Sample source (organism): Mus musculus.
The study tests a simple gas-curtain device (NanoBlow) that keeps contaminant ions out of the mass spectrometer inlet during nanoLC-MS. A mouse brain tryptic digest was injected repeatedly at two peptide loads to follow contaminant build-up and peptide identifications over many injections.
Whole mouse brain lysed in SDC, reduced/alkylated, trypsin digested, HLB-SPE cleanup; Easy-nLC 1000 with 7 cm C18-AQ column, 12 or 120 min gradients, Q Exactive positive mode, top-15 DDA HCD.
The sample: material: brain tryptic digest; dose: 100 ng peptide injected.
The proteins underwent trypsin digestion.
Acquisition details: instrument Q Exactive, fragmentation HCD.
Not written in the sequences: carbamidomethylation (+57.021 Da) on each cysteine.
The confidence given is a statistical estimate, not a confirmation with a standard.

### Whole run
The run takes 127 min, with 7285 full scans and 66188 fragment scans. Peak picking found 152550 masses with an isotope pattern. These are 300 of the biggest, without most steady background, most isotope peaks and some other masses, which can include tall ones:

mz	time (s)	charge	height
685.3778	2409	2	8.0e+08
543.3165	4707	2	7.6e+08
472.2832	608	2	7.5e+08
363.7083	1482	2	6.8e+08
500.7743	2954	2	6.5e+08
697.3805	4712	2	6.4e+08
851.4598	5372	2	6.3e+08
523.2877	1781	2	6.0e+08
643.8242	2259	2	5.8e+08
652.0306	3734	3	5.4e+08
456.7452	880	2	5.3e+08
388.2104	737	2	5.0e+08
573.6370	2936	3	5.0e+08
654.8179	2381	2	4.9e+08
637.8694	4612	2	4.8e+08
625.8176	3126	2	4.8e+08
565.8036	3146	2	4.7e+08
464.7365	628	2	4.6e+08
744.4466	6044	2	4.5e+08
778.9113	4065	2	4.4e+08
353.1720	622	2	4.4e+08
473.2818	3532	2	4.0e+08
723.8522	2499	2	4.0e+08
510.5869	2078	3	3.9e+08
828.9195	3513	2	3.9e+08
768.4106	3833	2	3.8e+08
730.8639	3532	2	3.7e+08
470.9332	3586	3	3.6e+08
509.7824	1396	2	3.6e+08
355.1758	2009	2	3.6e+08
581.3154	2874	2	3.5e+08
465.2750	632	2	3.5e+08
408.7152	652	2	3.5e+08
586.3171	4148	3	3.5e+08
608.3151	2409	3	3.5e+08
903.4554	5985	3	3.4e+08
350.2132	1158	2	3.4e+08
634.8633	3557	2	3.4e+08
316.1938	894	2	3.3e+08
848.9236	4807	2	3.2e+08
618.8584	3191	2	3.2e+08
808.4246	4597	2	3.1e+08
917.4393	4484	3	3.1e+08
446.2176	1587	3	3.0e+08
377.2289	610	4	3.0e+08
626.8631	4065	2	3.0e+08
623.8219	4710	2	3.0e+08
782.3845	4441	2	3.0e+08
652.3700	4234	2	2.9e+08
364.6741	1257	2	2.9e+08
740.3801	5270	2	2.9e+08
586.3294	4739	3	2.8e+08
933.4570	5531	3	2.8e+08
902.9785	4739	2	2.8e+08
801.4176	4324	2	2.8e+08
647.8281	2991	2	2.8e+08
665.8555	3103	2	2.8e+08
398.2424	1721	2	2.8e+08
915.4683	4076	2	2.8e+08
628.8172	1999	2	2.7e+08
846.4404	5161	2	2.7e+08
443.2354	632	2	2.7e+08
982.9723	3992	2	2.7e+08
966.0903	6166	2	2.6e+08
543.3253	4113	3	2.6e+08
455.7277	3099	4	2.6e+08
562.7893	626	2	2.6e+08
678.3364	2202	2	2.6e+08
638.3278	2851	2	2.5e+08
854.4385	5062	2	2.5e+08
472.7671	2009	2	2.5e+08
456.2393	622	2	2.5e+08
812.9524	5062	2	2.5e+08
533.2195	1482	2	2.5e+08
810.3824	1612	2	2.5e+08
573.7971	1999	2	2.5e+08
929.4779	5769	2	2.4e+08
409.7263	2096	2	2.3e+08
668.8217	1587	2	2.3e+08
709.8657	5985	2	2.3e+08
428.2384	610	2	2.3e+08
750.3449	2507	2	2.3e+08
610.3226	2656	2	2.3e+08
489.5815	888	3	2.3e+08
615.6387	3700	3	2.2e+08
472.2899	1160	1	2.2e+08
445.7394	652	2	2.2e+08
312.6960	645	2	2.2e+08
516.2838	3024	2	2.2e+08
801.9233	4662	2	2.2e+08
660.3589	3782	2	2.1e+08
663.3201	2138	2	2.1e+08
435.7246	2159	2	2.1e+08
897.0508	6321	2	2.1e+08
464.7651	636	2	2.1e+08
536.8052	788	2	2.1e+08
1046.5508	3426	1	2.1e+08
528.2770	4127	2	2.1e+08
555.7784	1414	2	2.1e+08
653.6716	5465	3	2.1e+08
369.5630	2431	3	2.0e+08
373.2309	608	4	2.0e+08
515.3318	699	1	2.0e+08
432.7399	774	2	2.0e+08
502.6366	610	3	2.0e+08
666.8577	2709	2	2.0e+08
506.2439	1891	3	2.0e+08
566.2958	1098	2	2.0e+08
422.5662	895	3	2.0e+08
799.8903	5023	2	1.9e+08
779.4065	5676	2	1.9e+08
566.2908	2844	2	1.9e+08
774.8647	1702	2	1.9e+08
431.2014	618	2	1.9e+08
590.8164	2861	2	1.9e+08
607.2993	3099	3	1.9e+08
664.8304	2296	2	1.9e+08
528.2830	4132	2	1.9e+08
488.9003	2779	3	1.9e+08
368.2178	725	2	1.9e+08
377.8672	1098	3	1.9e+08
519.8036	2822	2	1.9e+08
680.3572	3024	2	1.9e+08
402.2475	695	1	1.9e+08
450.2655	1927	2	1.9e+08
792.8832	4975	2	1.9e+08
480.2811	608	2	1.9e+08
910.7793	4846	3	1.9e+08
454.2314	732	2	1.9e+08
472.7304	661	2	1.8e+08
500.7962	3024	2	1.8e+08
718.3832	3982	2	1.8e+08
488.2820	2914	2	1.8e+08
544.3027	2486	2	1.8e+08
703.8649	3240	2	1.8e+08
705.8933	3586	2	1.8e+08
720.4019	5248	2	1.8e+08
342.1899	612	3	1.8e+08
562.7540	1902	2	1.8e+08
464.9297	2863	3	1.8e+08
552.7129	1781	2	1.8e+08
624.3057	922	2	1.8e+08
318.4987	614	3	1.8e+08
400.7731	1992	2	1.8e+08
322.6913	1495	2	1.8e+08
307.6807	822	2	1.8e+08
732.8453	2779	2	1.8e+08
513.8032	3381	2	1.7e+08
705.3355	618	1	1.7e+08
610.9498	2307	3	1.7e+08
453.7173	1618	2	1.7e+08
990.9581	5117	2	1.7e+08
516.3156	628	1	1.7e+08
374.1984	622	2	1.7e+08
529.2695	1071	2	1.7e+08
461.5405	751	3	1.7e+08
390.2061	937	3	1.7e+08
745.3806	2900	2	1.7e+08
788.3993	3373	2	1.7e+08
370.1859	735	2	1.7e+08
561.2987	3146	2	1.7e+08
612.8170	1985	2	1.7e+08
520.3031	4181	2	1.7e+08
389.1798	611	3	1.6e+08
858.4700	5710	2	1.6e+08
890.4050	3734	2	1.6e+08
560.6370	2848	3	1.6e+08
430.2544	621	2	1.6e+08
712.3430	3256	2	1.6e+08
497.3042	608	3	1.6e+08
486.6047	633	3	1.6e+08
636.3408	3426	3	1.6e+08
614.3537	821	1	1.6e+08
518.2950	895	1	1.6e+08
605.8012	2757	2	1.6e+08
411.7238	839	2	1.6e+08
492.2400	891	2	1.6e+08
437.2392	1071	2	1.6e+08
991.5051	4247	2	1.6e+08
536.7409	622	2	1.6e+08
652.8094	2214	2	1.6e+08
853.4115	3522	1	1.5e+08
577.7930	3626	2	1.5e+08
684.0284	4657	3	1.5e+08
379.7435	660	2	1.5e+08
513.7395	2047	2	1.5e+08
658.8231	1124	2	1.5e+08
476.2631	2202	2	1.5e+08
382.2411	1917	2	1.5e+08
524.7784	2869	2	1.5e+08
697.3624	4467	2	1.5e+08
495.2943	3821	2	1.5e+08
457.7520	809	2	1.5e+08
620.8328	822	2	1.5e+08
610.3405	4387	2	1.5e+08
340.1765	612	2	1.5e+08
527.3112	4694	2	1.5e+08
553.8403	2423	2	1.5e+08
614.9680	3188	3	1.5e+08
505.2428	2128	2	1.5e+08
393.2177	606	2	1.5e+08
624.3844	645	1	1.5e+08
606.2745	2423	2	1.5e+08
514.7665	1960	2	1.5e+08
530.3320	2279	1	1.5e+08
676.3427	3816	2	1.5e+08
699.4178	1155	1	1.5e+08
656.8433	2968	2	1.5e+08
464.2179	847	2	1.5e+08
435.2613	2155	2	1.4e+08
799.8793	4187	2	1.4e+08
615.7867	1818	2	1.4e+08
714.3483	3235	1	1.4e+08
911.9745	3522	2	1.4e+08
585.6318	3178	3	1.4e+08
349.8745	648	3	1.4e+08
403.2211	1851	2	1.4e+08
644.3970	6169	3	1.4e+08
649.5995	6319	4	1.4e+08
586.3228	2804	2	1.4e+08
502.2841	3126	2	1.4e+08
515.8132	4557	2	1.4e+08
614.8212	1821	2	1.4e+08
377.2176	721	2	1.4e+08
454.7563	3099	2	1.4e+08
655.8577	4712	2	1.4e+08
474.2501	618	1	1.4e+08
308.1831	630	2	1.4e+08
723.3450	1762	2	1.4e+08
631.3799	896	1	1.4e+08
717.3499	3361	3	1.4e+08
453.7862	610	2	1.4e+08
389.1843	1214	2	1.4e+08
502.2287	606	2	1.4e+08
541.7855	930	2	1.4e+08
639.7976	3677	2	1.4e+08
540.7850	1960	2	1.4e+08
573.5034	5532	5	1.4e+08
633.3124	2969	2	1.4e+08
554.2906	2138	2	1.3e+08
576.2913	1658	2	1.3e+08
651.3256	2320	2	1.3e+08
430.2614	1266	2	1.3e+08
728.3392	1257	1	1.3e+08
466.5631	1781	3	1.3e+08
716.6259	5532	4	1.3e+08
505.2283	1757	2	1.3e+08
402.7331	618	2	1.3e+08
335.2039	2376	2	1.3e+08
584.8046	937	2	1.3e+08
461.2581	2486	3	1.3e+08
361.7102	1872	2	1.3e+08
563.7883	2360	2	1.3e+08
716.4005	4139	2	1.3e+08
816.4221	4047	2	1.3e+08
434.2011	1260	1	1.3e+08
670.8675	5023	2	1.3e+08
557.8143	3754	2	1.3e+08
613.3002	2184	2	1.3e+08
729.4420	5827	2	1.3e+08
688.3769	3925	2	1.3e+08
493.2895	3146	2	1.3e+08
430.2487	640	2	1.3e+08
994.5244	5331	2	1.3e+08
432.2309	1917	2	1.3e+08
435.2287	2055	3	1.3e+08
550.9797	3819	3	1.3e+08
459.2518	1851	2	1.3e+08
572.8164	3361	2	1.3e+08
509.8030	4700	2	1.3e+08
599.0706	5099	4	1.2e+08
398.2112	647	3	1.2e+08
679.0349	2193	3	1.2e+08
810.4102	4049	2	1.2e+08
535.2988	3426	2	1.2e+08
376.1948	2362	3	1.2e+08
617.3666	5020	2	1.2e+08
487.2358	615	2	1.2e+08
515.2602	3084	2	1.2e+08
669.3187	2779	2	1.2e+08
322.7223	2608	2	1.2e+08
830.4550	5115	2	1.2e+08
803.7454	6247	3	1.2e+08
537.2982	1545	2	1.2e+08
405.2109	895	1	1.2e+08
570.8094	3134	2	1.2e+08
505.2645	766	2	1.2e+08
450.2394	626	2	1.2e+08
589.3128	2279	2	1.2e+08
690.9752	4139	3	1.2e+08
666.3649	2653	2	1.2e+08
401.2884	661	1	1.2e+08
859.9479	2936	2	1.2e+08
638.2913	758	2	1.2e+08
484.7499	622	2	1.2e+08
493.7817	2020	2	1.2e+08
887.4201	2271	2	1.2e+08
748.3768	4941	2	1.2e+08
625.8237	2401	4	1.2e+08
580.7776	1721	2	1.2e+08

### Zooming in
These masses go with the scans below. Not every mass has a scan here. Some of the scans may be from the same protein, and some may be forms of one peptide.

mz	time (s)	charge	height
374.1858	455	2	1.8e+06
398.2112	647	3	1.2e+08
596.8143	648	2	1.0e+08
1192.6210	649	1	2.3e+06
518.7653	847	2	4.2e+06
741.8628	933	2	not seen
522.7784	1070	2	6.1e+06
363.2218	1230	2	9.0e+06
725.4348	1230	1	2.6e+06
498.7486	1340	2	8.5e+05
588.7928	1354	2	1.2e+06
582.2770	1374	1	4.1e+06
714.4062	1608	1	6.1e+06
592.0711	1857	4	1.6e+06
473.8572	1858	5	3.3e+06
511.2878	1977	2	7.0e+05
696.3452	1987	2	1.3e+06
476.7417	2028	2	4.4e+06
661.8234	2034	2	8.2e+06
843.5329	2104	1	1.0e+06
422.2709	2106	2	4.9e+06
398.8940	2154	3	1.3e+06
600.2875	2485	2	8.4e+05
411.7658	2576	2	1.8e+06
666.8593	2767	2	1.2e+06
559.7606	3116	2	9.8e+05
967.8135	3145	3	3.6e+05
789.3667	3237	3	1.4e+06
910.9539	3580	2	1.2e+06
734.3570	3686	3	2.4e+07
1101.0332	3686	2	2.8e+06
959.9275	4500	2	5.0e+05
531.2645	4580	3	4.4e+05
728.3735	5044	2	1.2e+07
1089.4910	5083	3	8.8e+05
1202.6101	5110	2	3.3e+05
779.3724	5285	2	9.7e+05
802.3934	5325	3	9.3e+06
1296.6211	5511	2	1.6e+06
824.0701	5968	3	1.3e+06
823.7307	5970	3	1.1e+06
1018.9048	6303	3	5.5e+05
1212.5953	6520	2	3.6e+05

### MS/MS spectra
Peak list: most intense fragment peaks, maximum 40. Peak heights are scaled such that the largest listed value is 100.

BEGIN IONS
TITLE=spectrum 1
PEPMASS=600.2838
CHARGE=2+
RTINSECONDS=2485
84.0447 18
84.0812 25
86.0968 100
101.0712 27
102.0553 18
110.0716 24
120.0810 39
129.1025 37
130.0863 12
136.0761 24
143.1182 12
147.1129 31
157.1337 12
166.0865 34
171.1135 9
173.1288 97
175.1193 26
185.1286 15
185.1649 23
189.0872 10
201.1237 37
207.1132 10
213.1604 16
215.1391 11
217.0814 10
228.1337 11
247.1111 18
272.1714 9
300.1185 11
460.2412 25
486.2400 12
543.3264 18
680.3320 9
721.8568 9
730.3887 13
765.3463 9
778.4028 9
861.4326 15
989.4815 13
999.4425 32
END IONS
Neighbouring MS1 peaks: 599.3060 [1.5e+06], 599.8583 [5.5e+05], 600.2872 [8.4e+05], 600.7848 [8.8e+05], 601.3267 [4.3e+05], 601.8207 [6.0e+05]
Ranking:
1. TVSFSSMPSEK	0.90
Peak assignments:
y1: 147.1129
y4: 460.2412
y7: 765.3463
y9: 999.4425
b2: 201.1237
y1-H2O: 129.1025
y1-NH3: 130.0863
a2: 173.1288
Imm-E-H2O: 84.0447
Imm-K-NH3: 84.0812
Imm-E: 102.0553
Imm-F: 120.0810

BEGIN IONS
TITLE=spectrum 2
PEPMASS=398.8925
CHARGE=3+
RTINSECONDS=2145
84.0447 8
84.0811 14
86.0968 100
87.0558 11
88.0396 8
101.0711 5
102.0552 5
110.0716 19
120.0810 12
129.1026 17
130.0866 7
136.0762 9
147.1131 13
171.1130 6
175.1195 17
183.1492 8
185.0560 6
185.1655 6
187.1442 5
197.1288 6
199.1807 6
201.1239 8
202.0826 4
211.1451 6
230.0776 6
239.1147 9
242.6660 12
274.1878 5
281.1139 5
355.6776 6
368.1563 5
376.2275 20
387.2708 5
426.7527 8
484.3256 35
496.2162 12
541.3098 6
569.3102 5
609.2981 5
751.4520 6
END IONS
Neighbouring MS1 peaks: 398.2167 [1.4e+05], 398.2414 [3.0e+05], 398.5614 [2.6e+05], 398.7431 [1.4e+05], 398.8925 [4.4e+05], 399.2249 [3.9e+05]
Ranking:
1. NDITPLHVASK	0.70
2. THEQLTPLVR with an M+1 precursor	0.30
More than one peptide fits the precursor and some of the fragments.
Peak assignments for the first candidate:
y1: 147.1131
y5: 541.3098
y7: 751.4520
y7^2: 376.2275
y8^2: 426.7527
b2: 230.0776
y1-H2O: 129.1026
y1-NH3: 130.0866
a1: 87.0558
a2: 202.0826
VA internal: 171.1130
PL-CO internal: 183.1492
PL internal: 211.1451
Imm-K-NH3: 84.0811
Imm-L/I: 86.0968
Imm-D: 88.0396
Imm-H: 110.0716

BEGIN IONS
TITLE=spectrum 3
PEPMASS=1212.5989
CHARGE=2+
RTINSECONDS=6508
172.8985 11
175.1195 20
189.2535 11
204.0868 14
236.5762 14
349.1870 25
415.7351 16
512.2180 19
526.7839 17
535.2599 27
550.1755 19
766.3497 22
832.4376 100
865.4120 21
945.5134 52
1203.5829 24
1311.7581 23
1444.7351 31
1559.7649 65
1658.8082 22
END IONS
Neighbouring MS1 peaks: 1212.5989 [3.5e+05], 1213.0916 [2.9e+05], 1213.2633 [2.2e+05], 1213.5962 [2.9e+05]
Ranking:
1. VFEEFNVDLQEELPSLWSSR	0.90
Peak assignments:
y1: 175.1195
y3: 349.1870
y4: 535.2599
y7: 832.4376
y8: 945.5134
y10: 1203.5829
y12: 1444.7351
y13: 1559.7649
y14: 1658.8082
b6: 766.3497
b7: 865.4120

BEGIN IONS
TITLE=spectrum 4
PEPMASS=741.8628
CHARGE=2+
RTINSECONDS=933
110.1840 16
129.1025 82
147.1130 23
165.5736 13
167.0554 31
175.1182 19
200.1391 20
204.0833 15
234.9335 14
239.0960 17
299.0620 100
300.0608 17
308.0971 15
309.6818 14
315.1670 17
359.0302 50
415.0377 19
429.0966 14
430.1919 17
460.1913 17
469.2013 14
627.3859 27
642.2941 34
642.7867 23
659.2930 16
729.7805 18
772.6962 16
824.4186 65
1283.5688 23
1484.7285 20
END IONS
Ranking:
1. AKDDQTPLHCAAR	0.90
Peak assignments:
y1: 175.1182
y7: 824.4186
y11: 1283.5688
y11^2: 642.2941
b2: 200.1391
b3: 315.1670
b4: 430.1919
b6: 659.2930
y4-NH3: 460.1913

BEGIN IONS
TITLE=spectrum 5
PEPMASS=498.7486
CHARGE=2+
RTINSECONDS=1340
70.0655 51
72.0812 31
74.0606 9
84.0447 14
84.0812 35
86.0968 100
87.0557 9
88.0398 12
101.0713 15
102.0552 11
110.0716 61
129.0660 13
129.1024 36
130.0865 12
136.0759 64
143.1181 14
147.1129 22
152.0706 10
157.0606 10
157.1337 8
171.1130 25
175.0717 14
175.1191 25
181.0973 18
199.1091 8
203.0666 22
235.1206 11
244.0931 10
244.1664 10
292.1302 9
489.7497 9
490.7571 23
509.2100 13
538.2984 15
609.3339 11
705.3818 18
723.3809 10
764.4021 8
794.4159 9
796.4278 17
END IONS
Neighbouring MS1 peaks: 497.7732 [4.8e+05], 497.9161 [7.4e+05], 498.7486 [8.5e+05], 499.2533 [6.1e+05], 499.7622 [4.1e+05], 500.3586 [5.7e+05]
Ranking:
1. SDANASYLR	0.90
Peak assignments:
y1: 175.1191
y4: 538.2984
y5: 609.3339
y6: 723.3809
y7: 794.4159
b2: 203.0666
a2: 175.0717
Imm-L/I: 86.0968
Imm-N: 87.0557
Imm-D: 88.0398
Imm-Y: 136.0759

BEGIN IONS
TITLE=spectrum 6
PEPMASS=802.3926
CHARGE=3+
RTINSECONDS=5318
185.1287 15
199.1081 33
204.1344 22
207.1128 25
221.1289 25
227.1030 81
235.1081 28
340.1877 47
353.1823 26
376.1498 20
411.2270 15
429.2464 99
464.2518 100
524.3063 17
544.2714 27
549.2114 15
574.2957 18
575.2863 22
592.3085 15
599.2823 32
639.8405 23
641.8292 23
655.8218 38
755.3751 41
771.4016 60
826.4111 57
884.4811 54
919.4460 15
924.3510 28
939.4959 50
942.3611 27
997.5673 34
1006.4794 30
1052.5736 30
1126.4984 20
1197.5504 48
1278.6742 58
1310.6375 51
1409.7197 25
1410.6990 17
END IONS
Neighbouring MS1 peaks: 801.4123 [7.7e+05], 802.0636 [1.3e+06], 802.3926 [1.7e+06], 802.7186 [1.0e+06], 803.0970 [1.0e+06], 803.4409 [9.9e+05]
Ranking: not identified
A peptide near this m/z would explain some peaks: YALNHPDTVEGLVLINIDPNAK (3+, m/z 802.77): b2 235.1081, y4 429.2464, y5 544.2714, y7 771.4016, y8 884.4811, y9 997.5673, b11 1197.5504, b12 1310.6375

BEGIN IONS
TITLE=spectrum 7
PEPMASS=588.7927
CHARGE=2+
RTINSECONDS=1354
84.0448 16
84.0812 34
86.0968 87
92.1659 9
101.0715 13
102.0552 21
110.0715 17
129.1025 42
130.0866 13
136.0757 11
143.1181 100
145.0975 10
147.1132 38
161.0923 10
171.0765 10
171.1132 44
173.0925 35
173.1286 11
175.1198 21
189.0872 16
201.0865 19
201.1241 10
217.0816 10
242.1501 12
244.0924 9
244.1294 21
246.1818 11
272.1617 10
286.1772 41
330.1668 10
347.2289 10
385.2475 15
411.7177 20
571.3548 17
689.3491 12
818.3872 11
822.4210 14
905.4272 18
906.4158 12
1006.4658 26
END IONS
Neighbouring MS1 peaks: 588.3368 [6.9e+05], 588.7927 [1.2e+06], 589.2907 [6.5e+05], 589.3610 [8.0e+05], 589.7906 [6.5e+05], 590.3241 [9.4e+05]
Ranking:
1. GITSENEAEVK	0.99
Peak assignments:
y1: 147.1132
y2: 246.1818
y6: 689.3491
y7: 818.3872
y8: 905.4272
y9: 1006.4658
b2: 171.1132
b3: 272.1617
y1-H2O: 129.1025
y1-NH3: 130.0866
a2: 143.1181
TS-CO internal: 161.0923
TS-H2O internal: 171.0765
EA-CO internal: 173.0925
TS internal: 189.0872
EA internal: 201.0865
SE internal: 217.0816
EN internal: 244.0924
Imm-E-H2O: 84.0448
Imm-K-NH3: 84.0812
Imm-L/I: 86.0968
Imm-E: 102.0552

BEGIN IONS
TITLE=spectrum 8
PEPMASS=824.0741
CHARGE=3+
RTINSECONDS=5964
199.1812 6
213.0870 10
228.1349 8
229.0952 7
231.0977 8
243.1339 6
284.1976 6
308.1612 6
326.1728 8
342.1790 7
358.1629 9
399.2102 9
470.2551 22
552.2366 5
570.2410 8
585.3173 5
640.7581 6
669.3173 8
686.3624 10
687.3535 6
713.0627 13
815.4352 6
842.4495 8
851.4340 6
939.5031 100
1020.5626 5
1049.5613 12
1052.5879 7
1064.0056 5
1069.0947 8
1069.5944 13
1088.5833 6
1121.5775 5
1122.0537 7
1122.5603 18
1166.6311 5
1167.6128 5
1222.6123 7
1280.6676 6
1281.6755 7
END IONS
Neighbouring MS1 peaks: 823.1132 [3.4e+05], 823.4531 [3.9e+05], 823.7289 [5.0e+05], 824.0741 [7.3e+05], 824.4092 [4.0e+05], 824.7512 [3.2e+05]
Ranking:
1. ETIEDVEEMLNNLPGVTSVHSR with an M+1 precursor	0.40
2. ETIEDVEEMLN[+0.9840]NLPGVTSVHSR	0.20
3. ETIEDVEEMLNN[+0.9840]LPGVTSVHSR	0.20
Peak assignments for the first candidate:
y3: 399.2102
y5: 585.3173
y6: 686.3624
y8: 842.4495
y9: 939.5031
y9^2: 470.2551
y10: 1052.5879
y11: 1166.6311
y12: 1280.6676
b2: 231.0977
b2-H2O: 213.0870
b3-H2O: 326.1728
b5-H2O: 570.2410
b6-H2O: 669.3173
LN internal: 228.1349
NN internal: 229.0952
IE internal: 243.1339
LNN internal: 342.1790
IED internal: 358.1629
y12 iso1: 1281.6755

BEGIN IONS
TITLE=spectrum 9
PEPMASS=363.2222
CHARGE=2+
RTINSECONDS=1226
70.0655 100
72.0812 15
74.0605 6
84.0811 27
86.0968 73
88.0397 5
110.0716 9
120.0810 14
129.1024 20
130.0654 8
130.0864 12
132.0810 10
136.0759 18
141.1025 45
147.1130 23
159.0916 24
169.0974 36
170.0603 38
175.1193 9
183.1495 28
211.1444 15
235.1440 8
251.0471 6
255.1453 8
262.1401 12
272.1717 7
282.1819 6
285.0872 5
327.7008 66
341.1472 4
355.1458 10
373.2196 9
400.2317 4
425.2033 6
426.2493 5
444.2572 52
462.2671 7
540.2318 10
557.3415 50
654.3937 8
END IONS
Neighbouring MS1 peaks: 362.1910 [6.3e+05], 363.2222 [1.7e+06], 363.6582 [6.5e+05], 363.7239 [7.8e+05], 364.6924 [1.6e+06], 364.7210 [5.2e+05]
Ranking:
1. APLATPR	0.99
Peak assignments:
y1: 175.1193
y2: 272.1717
y3: 373.2196
y4: 444.2572
y5: 557.3415
y6: 654.3937
y6^2: 327.7008
b2: 169.0974
b3: 282.1819
y2-NH3: 255.1453
y4-H2O: 426.2493
a2: 141.1025
PL-CO internal: 183.1495
PL internal: 211.1444
Imm-P: 70.0655
Imm-T: 74.0605
Imm-L/I: 86.0968

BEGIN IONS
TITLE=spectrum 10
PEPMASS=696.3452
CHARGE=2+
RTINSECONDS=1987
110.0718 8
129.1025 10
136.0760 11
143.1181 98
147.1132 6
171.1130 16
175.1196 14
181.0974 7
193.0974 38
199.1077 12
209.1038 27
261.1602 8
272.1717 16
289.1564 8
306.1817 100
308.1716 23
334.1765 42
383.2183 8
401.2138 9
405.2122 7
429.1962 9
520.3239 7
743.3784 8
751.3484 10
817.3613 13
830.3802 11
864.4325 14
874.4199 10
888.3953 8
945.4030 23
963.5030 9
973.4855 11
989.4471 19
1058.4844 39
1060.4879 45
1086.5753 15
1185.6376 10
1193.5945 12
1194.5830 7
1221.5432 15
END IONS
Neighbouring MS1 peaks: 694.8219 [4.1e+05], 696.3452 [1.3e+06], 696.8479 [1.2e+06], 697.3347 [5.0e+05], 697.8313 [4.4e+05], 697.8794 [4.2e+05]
Ranking: no peptide assigned

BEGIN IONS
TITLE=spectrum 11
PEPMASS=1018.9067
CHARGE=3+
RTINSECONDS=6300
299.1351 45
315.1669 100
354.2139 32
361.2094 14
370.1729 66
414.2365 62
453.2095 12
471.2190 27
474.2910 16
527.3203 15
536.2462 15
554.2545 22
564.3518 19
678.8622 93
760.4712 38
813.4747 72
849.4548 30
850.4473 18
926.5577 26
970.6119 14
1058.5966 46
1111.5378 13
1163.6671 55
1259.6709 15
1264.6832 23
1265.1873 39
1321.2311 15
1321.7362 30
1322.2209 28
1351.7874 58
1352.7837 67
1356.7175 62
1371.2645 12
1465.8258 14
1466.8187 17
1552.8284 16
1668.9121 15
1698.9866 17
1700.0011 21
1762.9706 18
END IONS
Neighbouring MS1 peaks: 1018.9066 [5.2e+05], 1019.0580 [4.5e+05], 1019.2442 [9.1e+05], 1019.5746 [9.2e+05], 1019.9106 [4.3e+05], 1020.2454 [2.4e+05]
Ranking:
1. SNLVISDPIPGAKPLPVPPELAPFVGSQSK	0.90
Peak assignments:
y8: 849.4548
y12: 1259.6709
y13: 1356.7175
y13^2: 678.8622
y15: 1552.8284
y17: 1762.9706
y21^2: 1058.5966
y23^2: 1163.6671
y25^2: 1264.6832
y26^2: 1321.2311
b3: 315.1669
b4: 414.2365
b5: 527.3203
b17: 1698.9866
PGAK internal: 354.2139
PIPGAK internal: 564.3518
y25^2 iso1: 1265.1873
y26^2 iso1: 1321.7362
b17 iso1: 1700.0011

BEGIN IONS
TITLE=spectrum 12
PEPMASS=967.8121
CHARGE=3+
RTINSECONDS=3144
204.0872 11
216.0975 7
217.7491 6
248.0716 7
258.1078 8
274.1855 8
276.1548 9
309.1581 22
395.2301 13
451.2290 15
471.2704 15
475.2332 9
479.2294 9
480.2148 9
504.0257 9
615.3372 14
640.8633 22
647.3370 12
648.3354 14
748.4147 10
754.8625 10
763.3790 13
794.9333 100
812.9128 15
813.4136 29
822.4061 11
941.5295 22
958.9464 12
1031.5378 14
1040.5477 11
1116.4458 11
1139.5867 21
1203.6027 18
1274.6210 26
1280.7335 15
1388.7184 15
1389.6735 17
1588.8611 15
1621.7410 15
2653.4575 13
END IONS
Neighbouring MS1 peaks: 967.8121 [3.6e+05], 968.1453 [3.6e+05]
Ranking:
1. ENGPVESQQSQEPPNPELPTKPLEEK	0.60
Peak assignments:
y2: 276.1548
y5: 615.3372
y8: 941.5295
y8^2: 471.2704
y11: 1280.7335
y11^2: 640.8633
y14: 1588.8611
y14^2: 794.9333
b15: 1621.7410
b5-H2O: 479.2294
b5-NH3: 480.2148
a2: 216.0975
QE internal: 258.1078
PPN internal: 309.1581
PPNPEL internal: 648.3354

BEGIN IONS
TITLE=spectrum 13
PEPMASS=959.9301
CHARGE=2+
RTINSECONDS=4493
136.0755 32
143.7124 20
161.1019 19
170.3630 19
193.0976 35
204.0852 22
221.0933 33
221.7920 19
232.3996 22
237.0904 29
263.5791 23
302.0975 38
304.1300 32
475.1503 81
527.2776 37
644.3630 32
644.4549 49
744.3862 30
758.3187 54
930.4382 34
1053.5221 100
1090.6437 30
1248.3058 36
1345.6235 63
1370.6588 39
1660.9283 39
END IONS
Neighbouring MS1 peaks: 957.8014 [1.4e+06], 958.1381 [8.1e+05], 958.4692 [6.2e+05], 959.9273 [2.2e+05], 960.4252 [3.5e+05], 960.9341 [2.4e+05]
Ranking:
1. [+42.0106]-MEDGVYEPPDLTPEER	0.90
Peak assignments:
y6: 744.3862
y9: 1053.5221
y11: 1345.6235
b4: 475.1503
EDG internal: 302.0975
Imm-Y: 136.0755

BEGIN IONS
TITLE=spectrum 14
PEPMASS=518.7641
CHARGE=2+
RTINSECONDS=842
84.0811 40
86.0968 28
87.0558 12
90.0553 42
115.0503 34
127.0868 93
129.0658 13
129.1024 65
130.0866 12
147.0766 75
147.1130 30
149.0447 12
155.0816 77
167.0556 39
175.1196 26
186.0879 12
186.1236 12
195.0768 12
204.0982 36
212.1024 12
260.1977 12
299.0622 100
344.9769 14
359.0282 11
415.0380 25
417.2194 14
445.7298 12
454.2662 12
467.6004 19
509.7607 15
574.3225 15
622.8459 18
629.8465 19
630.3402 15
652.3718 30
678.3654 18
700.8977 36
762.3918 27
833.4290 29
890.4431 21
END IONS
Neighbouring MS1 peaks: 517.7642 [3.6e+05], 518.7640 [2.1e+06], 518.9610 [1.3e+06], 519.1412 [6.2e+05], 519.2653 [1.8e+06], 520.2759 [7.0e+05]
Ranking:
1. KGPGPGGPGGAGGA	0.85
Peak assignments:
y1: 90.0553
y2: 147.0766
y3: 204.0982
b2: 186.1236
b10: 762.3918
b11: 833.4290
b11^2: 417.2194
b12: 890.4431
b12^2: 445.7298
y2-H2O: 129.0658
y3-H2O: 186.0879
b8-H2O: 630.3402
parent-H2O^2: 509.7607
GPG internal: 212.1024
Imm-K-NH3: 84.0811

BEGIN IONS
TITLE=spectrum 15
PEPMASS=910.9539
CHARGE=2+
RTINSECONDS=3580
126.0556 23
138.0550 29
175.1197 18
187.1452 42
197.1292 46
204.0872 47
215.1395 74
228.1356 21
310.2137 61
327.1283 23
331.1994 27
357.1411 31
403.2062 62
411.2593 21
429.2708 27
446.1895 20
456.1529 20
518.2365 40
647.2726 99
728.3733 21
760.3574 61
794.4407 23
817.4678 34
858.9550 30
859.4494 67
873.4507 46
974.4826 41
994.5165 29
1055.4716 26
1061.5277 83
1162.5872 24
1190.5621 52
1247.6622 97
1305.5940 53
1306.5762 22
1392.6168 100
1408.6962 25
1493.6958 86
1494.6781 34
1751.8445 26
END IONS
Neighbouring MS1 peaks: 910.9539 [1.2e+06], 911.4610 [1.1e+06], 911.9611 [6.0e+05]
Ranking:
1. LTLTSDESTLIEDGNGR	0.99
Peak assignments:
y1: 175.1197
y4: 403.2062
y5: 518.2365
y6: 647.2726
y8: 873.4507
y9: 974.4826
y11: 1190.5621
y12: 1305.5940
y13: 1392.6168
y14: 1493.6958
b2: 215.1395
b4: 429.2708
b7: 760.3574
b10: 1061.5277
b2-H2O: 197.1292
b3-H2O: 310.2137
b4-H2O: 411.2593
a2: 187.1452

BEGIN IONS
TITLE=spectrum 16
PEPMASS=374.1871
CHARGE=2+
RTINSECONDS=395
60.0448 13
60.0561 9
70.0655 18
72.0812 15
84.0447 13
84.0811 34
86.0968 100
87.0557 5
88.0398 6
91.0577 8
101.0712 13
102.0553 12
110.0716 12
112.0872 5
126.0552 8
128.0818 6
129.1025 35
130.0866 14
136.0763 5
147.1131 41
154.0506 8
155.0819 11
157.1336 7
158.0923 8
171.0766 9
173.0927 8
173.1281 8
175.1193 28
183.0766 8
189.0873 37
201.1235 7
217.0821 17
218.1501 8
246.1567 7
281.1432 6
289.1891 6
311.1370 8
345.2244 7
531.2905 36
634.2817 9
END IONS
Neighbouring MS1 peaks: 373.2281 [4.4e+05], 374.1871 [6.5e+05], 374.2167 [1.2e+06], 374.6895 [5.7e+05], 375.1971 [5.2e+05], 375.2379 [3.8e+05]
Ranking:
1. SEGEVAR	0.95
Peak assignments:
y1: 175.1193
y2: 246.1567
y3: 345.2244
y5: 531.2905
b2: 217.0821
y1-NH3: 158.0923
a1: 60.0448
a2: 189.0873
Imm-V: 72.0812
Imm-E-H2O: 84.0447
Imm-E: 102.0553
Imm-R-NH3: 112.0872

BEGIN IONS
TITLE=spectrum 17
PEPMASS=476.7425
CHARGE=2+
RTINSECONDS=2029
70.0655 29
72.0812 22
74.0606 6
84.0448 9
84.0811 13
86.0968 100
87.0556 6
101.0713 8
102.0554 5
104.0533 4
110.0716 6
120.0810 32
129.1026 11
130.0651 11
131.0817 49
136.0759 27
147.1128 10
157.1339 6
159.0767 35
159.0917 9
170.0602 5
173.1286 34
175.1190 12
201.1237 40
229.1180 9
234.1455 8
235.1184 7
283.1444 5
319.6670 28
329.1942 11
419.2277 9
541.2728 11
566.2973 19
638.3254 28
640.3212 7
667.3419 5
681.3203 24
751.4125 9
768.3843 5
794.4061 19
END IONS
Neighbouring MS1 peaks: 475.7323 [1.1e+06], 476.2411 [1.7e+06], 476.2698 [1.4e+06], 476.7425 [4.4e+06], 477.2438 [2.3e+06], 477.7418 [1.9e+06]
Ranking:
1. SALDFGQSK	0.99
Peak assignments:
y1: 147.1128
y2: 234.1455
y4: 419.2277
y5: 566.2973
y6: 681.3203
y7: 794.4061
b2: 159.0767
y1-H2O: 129.1026
a2: 131.0817
LD-CO internal: 201.1237
LD internal: 229.1180
Imm-Q-NH3: 84.0448
Imm-K-NH3: 84.0811
Imm-L/I: 86.0968
Imm-Q: 101.0713
Imm-F: 120.0810

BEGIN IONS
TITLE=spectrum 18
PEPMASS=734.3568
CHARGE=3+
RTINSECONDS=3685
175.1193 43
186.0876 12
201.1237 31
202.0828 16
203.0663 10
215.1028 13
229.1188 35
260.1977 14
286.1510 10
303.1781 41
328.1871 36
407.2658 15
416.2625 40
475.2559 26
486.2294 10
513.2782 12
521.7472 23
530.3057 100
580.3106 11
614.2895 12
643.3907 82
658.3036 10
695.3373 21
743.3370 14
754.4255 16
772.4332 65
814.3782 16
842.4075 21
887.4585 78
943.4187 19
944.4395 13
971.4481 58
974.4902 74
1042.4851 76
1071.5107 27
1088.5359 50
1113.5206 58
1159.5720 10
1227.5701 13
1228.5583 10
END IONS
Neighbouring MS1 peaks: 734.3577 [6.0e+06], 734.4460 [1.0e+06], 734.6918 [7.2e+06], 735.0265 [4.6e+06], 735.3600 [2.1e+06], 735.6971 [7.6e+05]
Ranking:
1. VETLHDFEAANSDELNLQR	0.99
Peak assignments:
y1: 175.1193
y2: 303.1781
y3: 416.2625
y4: 530.3057
y5: 643.3907
y6: 772.4332
y7: 887.4585
y8: 974.4902
y9: 1088.5359
y10: 1159.5720
b2: 229.1188
b5: 580.3106
b6: 695.3373
b7: 842.4075
b8: 971.4481
b8^2: 486.2294
b9: 1042.4851
b9^2: 521.7472
b10: 1113.5206
b11: 1227.5701
b11^2: 614.2895
y2-NH3: 286.1510
y4-NH3: 513.2782
y6-H2O: 754.4255
y9-NH3: 1071.5107
a2: 201.1237
AN internal: 186.0876
NS internal: 202.0828
SD internal: 203.0663

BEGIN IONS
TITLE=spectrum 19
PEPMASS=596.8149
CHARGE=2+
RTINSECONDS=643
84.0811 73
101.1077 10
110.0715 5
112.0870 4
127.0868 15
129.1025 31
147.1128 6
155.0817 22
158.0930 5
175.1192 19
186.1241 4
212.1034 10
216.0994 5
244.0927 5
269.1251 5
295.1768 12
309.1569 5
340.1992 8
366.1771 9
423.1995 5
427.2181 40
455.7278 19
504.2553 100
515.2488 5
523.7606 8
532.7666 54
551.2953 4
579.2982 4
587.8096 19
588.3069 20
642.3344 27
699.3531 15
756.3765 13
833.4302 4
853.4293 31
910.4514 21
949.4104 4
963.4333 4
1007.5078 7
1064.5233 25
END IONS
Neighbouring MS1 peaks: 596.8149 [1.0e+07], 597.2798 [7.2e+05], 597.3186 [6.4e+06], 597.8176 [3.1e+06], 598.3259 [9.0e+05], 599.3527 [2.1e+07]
Ranking:
1. KGPGPGGPGGAGGAR	0.99
Peak assignments:
y1: 175.1192
y8: 642.3344
y9: 699.3531
y10: 756.3765
y11: 853.4293
y11^2: 427.2181
y12: 910.4514
y12^2: 455.7278
y13: 1007.5078
y13^2: 504.2553
y14: 1064.5233
y14^2: 532.7666
b2: 186.1241
b4: 340.1992
b7: 551.2953
b11: 833.4302
y1-NH3: 158.0930
a1: 101.1077
parent-H2O^2: 587.8096
parent-NH3^2: 588.3069
GP-CO internal: 127.0868
GP internal: 155.0817
GPG internal: 212.1034
GPGG internal: 269.1251
GPGP internal: 309.1569
PGPGG internal: 366.1771
PGGPGG internal: 423.1995
Imm-K-NH3: 84.0811
Imm-R-NH3: 112.0870

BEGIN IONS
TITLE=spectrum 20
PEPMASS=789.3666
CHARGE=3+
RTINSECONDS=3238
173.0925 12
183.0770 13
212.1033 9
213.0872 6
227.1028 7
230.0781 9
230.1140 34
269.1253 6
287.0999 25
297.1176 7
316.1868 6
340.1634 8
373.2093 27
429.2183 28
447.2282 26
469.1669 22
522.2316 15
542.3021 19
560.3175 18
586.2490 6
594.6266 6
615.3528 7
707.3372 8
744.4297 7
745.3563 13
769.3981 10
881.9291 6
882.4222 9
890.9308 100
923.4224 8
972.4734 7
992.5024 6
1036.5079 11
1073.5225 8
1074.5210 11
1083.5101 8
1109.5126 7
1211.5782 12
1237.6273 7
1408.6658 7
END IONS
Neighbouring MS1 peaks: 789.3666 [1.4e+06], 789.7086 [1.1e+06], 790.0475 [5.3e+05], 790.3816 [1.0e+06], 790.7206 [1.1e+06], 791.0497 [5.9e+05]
Ranking:
1. EAGGN[+0.9840]GVPGSSQLHSELPGSMPEK	0.85
Peak assignments:
y3: 373.2093
y7: 745.3563
y10: 1074.5210
y11: 1211.5782
y17^2: 890.9308
y22^2: 1083.5101
b7: 586.2490
y17-H2O^2: 881.9291
y17-NH3^2: 882.4222
b2-H2O: 183.0770
b4-H2O: 297.1176
b6-H2O: 469.1669
b20-NH3^2: 923.4224
a2: 173.0925
a3: 230.1140
PE internal: 227.1028
GGN[+0.9840] internal: 230.0781
GGN[+0.9840]G internal: 287.0999

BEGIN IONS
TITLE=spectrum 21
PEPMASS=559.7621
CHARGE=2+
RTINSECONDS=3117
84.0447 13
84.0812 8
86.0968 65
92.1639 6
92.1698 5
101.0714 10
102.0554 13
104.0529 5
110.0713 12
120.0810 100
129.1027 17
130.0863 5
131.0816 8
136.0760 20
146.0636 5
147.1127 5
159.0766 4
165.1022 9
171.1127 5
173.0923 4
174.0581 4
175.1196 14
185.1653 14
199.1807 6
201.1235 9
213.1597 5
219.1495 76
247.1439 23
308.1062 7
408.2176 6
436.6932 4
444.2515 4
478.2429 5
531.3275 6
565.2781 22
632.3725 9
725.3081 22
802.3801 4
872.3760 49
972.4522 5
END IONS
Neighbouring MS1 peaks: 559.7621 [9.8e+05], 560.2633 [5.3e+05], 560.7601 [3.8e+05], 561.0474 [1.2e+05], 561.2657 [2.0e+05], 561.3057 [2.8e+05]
Ranking:
1. FVFCSATMR	0.99
Peak assignments:
y1: 175.1196
y4: 478.2429
y5: 565.2781
y6: 725.3081
y7: 872.3760
y7^2: 436.6932
b2: 247.1439
a2: 219.1495
SA-CO internal: 131.0816
SA internal: 159.0766
AT internal: 173.0923
FC internal: 308.1062
Imm-M: 104.0529
Imm-F: 120.0810

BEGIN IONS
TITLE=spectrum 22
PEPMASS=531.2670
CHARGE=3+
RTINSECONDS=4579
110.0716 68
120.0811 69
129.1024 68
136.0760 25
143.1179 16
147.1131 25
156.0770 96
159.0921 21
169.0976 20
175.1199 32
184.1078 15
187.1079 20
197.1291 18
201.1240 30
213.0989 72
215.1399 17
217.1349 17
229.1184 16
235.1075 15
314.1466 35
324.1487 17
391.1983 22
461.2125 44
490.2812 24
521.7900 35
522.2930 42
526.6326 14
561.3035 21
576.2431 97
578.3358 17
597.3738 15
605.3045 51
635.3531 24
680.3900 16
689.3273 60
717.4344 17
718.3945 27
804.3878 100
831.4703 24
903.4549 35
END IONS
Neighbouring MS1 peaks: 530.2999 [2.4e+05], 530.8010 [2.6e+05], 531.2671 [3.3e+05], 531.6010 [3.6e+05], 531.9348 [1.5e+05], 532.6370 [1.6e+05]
Ranking:
1. KFDLGQDVIDFTGH	0.99
Peak assignments:
y1: 156.0770
y2: 213.0989
y3: 314.1466
y4: 461.2125
y5: 576.2431
y6: 689.3273
b3: 391.1983
b5: 561.3035
b7: 804.3878
b8: 903.4549
DL-CO internal: 201.1240
DL internal: 229.1184
Imm-H: 110.0716
Imm-F: 120.0811

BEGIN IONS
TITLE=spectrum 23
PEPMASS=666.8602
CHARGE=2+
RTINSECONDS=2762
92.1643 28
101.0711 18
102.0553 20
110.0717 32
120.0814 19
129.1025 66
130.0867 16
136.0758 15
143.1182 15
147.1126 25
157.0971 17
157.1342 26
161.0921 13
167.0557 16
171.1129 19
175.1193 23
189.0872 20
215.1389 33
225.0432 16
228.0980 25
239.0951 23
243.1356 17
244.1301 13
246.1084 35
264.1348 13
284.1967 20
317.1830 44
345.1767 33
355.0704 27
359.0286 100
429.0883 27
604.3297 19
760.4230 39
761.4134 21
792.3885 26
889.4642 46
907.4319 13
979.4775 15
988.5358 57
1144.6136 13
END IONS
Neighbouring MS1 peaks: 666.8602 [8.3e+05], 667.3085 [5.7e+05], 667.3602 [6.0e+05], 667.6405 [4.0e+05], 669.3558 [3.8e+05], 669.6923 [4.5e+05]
Ranking:
1. TSGVVQ[+0.9840]GVASVAEK	0.99
Peak assignments:
y1: 147.1126
y6: 604.3297
y8: 760.4230
y9: 889.4642
y10: 988.5358
y12: 1144.6136
b2: 189.0872
b3: 246.1084
b4: 345.1767
y1-H2O: 129.1025
y1-NH3: 130.0867
b3-H2O: 228.0980
a2: 161.0921
a4: 317.1830
SGV internal: 244.1301
Imm-E: 102.0553

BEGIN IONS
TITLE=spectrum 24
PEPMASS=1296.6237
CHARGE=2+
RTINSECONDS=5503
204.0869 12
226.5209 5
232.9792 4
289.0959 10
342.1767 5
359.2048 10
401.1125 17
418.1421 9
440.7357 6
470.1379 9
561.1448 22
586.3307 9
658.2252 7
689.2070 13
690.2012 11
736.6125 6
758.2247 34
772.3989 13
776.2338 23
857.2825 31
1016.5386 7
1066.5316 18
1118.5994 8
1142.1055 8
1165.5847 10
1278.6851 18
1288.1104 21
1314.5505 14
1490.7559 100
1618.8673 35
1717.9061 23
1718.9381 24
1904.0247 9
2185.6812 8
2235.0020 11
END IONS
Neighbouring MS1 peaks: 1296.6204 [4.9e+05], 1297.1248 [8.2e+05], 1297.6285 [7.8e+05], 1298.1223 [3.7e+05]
Ranking:
1. CEQ[-17.0265]CQSVVKPDIVFFGENLPSR	0.65
2. CEQCQ[-17.0265]SVVKPDIVFFGENLPSR	0.05
The site of the modification is ambiguous.
Peak assignments for the first candidate:
y3: 359.2048
y5: 586.3307
y7: 772.3989
y9: 1066.5316
y10: 1165.5847
y11: 1278.6851
y13: 1490.7559
y14: 1618.8673
y15: 1717.9061
y17: 1904.0247
y18^2: 1016.5386
b3: 401.1125
b4: 561.1448
b5: 689.2070
b6: 776.2338
b11: 1314.5505
y3-NH3: 342.1767
b6-H2O: 758.2247
b7-H2O: 857.2825
parent-NH3^2: 1288.1104
CQ internal: 289.0959

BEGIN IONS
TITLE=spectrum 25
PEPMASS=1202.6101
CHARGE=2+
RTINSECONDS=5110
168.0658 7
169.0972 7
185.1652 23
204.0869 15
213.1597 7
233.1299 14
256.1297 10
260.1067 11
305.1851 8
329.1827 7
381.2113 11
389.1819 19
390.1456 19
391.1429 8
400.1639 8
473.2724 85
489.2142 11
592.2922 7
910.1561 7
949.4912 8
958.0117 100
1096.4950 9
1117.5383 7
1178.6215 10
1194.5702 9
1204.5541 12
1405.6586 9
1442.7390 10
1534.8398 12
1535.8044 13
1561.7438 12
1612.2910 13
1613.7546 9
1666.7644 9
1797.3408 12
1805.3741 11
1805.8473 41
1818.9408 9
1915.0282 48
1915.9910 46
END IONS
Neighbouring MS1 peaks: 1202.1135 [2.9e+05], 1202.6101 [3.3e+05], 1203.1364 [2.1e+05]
Ranking:
1. VCSAAPPSVLN[+0.9840]ETGFSLTVPASAK	0.70
2. VCSAAPPSVLNETGFSLTVPASAK with an M+1 precursor	0.10
Either deamidation, or the instrument picked a heavier isotope.
Peak assignments for the first candidate:
y3: 305.1851
y5: 473.2724
y12: 1178.6215
y15: 1535.8044
y18: 1818.9408
y19: 1915.9910
b2: 260.1067
b5: 489.2142
y14-NH3: 1405.6586
y19-H2O^2: 949.4912
b4-H2O: 400.1639
PAS internal: 256.1297
PPSV internal: 381.2113
CSAA internal: 390.1456

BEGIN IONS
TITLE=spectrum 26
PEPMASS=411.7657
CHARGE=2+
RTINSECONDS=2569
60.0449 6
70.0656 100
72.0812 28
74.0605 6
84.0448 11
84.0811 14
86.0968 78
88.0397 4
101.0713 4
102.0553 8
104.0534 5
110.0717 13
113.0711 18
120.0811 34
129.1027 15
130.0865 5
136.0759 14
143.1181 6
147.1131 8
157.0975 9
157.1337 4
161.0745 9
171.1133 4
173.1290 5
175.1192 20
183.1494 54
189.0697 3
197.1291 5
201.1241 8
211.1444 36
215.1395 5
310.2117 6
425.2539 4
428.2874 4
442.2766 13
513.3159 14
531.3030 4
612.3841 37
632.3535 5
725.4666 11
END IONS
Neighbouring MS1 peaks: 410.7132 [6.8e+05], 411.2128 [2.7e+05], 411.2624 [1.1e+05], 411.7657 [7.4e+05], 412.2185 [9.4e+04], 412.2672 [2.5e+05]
Ranking:
1. PLVAPGIR	0.99
Peak assignments:
y1: 175.1192
y4: 442.2766
y5: 513.3159
y6: 612.3841
y7: 725.4666
b2: 211.1444
b3: 310.2117
y4-NH3: 425.2539
a2: 183.1494
VA-CO internal: 143.1181
VA internal: 171.1133
Imm-P: 70.0656
Imm-V: 72.0812
Imm-L/I: 86.0968

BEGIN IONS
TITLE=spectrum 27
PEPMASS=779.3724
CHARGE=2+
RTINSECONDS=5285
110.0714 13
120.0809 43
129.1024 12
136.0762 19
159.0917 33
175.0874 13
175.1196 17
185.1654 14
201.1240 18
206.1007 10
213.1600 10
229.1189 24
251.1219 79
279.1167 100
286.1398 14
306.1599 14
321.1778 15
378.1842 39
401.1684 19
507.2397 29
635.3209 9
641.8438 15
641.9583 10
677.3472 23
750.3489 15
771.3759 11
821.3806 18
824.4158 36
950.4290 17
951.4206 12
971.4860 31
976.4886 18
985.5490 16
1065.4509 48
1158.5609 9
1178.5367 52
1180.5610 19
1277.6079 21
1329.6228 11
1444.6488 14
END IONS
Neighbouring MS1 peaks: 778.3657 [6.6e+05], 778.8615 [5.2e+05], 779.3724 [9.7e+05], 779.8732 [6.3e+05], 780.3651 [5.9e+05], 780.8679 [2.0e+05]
Ranking:
1. IDGDWFFAVADSSK	0.99
Peak assignments:
y3: 321.1778
y5: 507.2397
y7: 677.3472
y8: 824.4158
y9: 971.4860
y12: 1329.6228
y13: 1444.6488
b2: 229.1189
b3: 286.1398
b4: 401.1684
y1-H2O: 129.1024
a2: 201.1240
Imm-F: 120.0809
Imm-W: 159.0917
Another precursor seems to contribute: MFVLDEADEMLSR (2+, m/z 778.35): y1 175.1196, b2 279.1167, b3 378.1842, y5 635.3209, y6 750.3489, y7 821.3806, y8 950.4290, y9 1065.4509, y10 1178.5367, y11 1277.6079

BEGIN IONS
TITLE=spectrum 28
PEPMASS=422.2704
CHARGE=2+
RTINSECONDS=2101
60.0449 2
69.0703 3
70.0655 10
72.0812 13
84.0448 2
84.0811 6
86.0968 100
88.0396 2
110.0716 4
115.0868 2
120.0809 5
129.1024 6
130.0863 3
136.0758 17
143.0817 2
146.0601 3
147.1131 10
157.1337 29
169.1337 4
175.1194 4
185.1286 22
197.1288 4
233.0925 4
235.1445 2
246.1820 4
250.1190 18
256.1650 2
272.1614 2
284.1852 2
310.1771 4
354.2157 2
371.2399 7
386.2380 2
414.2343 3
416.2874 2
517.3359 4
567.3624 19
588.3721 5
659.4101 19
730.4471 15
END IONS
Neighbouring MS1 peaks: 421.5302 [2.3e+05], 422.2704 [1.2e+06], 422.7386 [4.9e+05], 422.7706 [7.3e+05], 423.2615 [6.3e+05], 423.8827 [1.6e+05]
Ranking:
1. IAAATGLVK	0.99
Peak assignments:
y1: 147.1131
y2: 246.1820
y4: 416.2874
y5: 517.3359
y6: 588.3721
y7: 659.4101
y8: 730.4471
b2: 185.1286
b3: 256.1650
y1-H2O: 129.1024
y1-NH3: 130.0863
a2: 157.1337
AA-CO internal: 115.0868
AA internal: 143.0817
TGL internal: 272.1614
Imm-V: 72.0812
Imm-K-NH3: 84.0811
Imm-L/I: 86.0968

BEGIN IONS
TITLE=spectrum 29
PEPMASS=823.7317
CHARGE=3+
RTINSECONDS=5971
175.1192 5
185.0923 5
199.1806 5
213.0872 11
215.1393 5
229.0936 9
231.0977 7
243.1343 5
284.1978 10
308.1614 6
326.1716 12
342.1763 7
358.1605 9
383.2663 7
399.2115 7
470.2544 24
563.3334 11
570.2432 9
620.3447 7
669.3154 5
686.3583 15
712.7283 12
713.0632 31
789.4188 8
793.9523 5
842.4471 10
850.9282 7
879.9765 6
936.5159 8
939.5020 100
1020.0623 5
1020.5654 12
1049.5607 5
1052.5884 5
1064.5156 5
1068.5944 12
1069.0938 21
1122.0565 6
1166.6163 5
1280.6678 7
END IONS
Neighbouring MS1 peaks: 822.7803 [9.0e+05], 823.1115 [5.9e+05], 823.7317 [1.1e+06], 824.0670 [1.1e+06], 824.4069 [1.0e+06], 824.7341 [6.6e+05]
Ranking:
1. ETIEDVEEMLNNLPGVTSVHSR	0.90
Peak assignments:
y1: 175.1192
y3: 399.2115
y6: 686.3583
y8: 842.4471
y9: 939.5020
y9^2: 470.2544
y10: 1052.5884
y12: 1280.6678
b2: 231.0977
b2-H2O: 213.0872
b3-H2O: 326.1716
b5-H2O: 570.2432
b6-H2O: 669.3154
TI internal: 215.1393
NN internal: 229.0936
IE internal: 243.1343
LNN internal: 342.1763
IED internal: 358.1605

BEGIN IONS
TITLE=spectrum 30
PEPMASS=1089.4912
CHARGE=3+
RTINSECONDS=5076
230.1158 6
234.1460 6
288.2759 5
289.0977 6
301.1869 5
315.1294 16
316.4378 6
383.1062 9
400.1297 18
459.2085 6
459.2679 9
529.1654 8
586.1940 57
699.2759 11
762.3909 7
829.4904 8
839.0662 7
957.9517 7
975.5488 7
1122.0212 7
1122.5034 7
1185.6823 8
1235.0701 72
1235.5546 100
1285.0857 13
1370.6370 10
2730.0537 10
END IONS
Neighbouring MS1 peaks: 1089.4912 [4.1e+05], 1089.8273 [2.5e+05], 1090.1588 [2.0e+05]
Ranking:
1. CQQ[-17.0265]EGLVPEGSADEERDHWQQFYFLSK	0.35
Peak assignments:
y2: 234.1460
y18^2: 1122.0212
y20^2: 1235.0701
b2: 289.0977
b3: 400.1297
b4: 529.1654
b5: 586.1940
b6: 699.2759
b3-NH3: 383.1062

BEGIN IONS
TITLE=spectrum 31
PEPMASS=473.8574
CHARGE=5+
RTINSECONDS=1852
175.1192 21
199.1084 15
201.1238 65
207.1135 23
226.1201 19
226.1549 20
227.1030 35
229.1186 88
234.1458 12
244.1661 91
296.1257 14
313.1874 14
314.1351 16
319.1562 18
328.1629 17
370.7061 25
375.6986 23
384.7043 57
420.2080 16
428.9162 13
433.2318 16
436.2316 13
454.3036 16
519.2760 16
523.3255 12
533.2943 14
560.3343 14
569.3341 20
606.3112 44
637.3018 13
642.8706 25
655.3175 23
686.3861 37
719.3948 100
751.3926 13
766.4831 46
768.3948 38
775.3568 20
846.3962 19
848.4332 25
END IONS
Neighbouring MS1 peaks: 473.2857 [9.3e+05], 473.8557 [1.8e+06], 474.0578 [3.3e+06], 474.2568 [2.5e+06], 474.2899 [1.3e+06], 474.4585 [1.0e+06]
Ranking:
1. KGGHSSTLPESFENKPSKPIPK	0.90
Peak assignments:
y2: 244.1661
y4: 454.3036
y7: 766.4831
y10^2: 569.3341
y11^2: 642.8706
y11^3: 428.9162
y12^2: 686.3861
y14^3: 533.2943
b7: 655.3175
b7^2: 328.1629
b8: 768.3948
b8^2: 384.7043
b9^2: 433.2318
y2-H2O: 226.1549
y10-H2O^2: 560.3343
b3-NH3: 226.1201
b7-H2O: 637.3018
b7-H2O^2: 319.1562
b8-H2O^2: 375.6986
b9-NH3: 848.4332
PE-CO internal: 199.1084
PE internal: 227.1030
PES-H2O internal: 296.1257
KPS internal: 313.1874
PES internal: 314.1351
PSKPI internal: 523.3255

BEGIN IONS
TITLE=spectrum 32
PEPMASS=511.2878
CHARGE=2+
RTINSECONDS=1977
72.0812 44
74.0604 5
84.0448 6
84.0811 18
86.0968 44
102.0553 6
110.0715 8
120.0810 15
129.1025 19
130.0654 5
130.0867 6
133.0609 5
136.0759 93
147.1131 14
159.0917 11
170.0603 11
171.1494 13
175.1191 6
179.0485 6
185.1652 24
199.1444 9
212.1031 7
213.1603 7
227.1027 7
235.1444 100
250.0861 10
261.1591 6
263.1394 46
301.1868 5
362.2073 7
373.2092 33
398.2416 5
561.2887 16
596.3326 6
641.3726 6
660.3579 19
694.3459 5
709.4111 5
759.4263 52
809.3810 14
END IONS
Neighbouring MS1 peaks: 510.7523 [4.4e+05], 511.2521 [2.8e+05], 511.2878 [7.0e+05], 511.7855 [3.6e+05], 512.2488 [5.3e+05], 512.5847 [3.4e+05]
Ranking:
1. YVVVSTPEK	0.99
Peak assignments:
y1: 147.1131
y3: 373.2092
y5: 561.2887
y6: 660.3579
y7: 759.4263
b2: 263.1394
b3: 362.2073
y1-H2O: 129.1025
y1-NH3: 130.0867
a2: 235.1444
VV-CO internal: 171.1494
VV internal: 199.1444
PE internal: 227.1027
Imm-V: 72.0812
Imm-T: 74.0604
Imm-E-H2O: 84.0448
Imm-K-NH3: 84.0811
Imm-E: 102.0553
Imm-Y: 136.0759

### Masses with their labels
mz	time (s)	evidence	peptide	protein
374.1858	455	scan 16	SEGEVAR	Gdi1
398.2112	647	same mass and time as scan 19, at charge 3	KGPGPGGPGGAGGAR	Nrgn
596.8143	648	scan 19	KGPGPGGPGGAGGAR	Nrgn
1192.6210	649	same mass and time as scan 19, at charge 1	KGPGPGGPGGAGGAR	Nrgn
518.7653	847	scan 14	KGPGPGGPGGAGGA	Nrgn
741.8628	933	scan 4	AKDDQTPLHCAAR	Ank1
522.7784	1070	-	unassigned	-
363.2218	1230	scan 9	APLATPR	Sirt2
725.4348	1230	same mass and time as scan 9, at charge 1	APLATPR	Sirt2
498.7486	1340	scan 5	SDANASYLR	Ank3
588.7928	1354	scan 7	GITSENEAEVK	Wfs1
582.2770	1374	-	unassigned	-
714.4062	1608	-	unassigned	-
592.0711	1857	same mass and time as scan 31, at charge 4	KGGHSSTLPESFENKPSKPIPK	Anks1b
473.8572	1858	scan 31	KGGHSSTLPESFENKPSKPIPK	Anks1b
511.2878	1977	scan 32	YVVVSTPEK	Bsg
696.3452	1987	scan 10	unassigned	-
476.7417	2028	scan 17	SALDFGQSK	Rtn3
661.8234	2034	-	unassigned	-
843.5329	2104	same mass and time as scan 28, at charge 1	IAAATGLVK	Sncb
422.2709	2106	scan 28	IAAATGLVK	Sncb
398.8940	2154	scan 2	NDITPLHVASK (uncertain)	Ank3, if the peptide is right
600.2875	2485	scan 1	TVSFSSMPSEK	Plcl1
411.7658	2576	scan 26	PLVAPGIR	Kcnj10
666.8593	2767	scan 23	TSGVVQ[+0.9840]GVASVAEK	Sncb
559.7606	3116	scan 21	FVFCSATMR	Scai
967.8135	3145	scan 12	ENGPVESQQSQEPPNPELPTKPLEEK (uncertain)	Clmn, if the peptide is right
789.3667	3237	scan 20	EAGGN[+0.9840]GVPGSSQLHSELPGSMPEK	Rtn3
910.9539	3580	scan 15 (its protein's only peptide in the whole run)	LTLTSDESTLIEDGNGR	Serinc1 (rests on one peptide)
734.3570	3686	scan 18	VETLHDFEAANSDELNLQR	Amph
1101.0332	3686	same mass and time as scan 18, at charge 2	VETLHDFEAANSDELNLQR	Amph
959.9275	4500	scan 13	[+42.0106]-MEDGVYEPPDLTPEER	Cyth2
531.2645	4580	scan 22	KFDLGQDVIDFTGH	Gdi1 (or a close relative)
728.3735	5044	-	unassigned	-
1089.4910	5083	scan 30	CQQ[-17.0265]EGLVPEGSADEERDHWQQFYFLSK (only a guess)	Fbxo2, if the peptide is right
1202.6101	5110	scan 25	VCSAAPPSVLN[+0.9840]ETGFSLTVPASAK (uncertain)	Rtn3, if the peptide is right
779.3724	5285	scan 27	IDGDWFFAVADSSK	Lgi3
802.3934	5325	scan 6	unassigned	-
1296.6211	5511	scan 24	CEQ[-17.0265]CQSVVKPDIVFFGENLPSR (uncertain)	Sirt2, if the peptide is right
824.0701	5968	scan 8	ETIEDVEEMLNNLPGVTSVHSR with an M+1 precursor (modification uncertain)	Psmd13
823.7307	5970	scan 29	ETIEDVEEMLNNLPGVTSVHSR	Psmd13
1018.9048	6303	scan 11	SNLVISDPIPGAKPLPVPPELAPFVGSQSK	a variant or close relative of Baiap2
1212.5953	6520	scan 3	VFEEFNVDLQEELPSLWSSR	Amph

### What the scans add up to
- Scans 3 and 18: 2 peptides of Amphiphysin (Amph, Q7TQF7). These scans cover residues 179-198 and 618-636 of its 686 residues.
- Scans 14 and 19: 2 peptides of Neurogranin (Nrgn, P60761). These scans cover residues 54-68 of its 78 residues.
- Scans 16 and 22: 2 peptides of Rab GDP dissociation inhibitor alpha (Gdi1, P50396). These scans cover residues 174-187 and 270-276 of its 447 residues. 1 of the peptides could also come from a close relative.
- Scans 17 and 20: 2 peptides of Reticulon-3 (Rtn3, Q9ES97). These scans cover residues 199-207 and 410-433 of its 964 residues. Scan 25 may belong here too.
- Scans 23 and 28: 2 peptides of Beta-synuclein (Sncb, Q91ZZ3). These scans cover residues 44-57 and 76-84 of its 133 residues.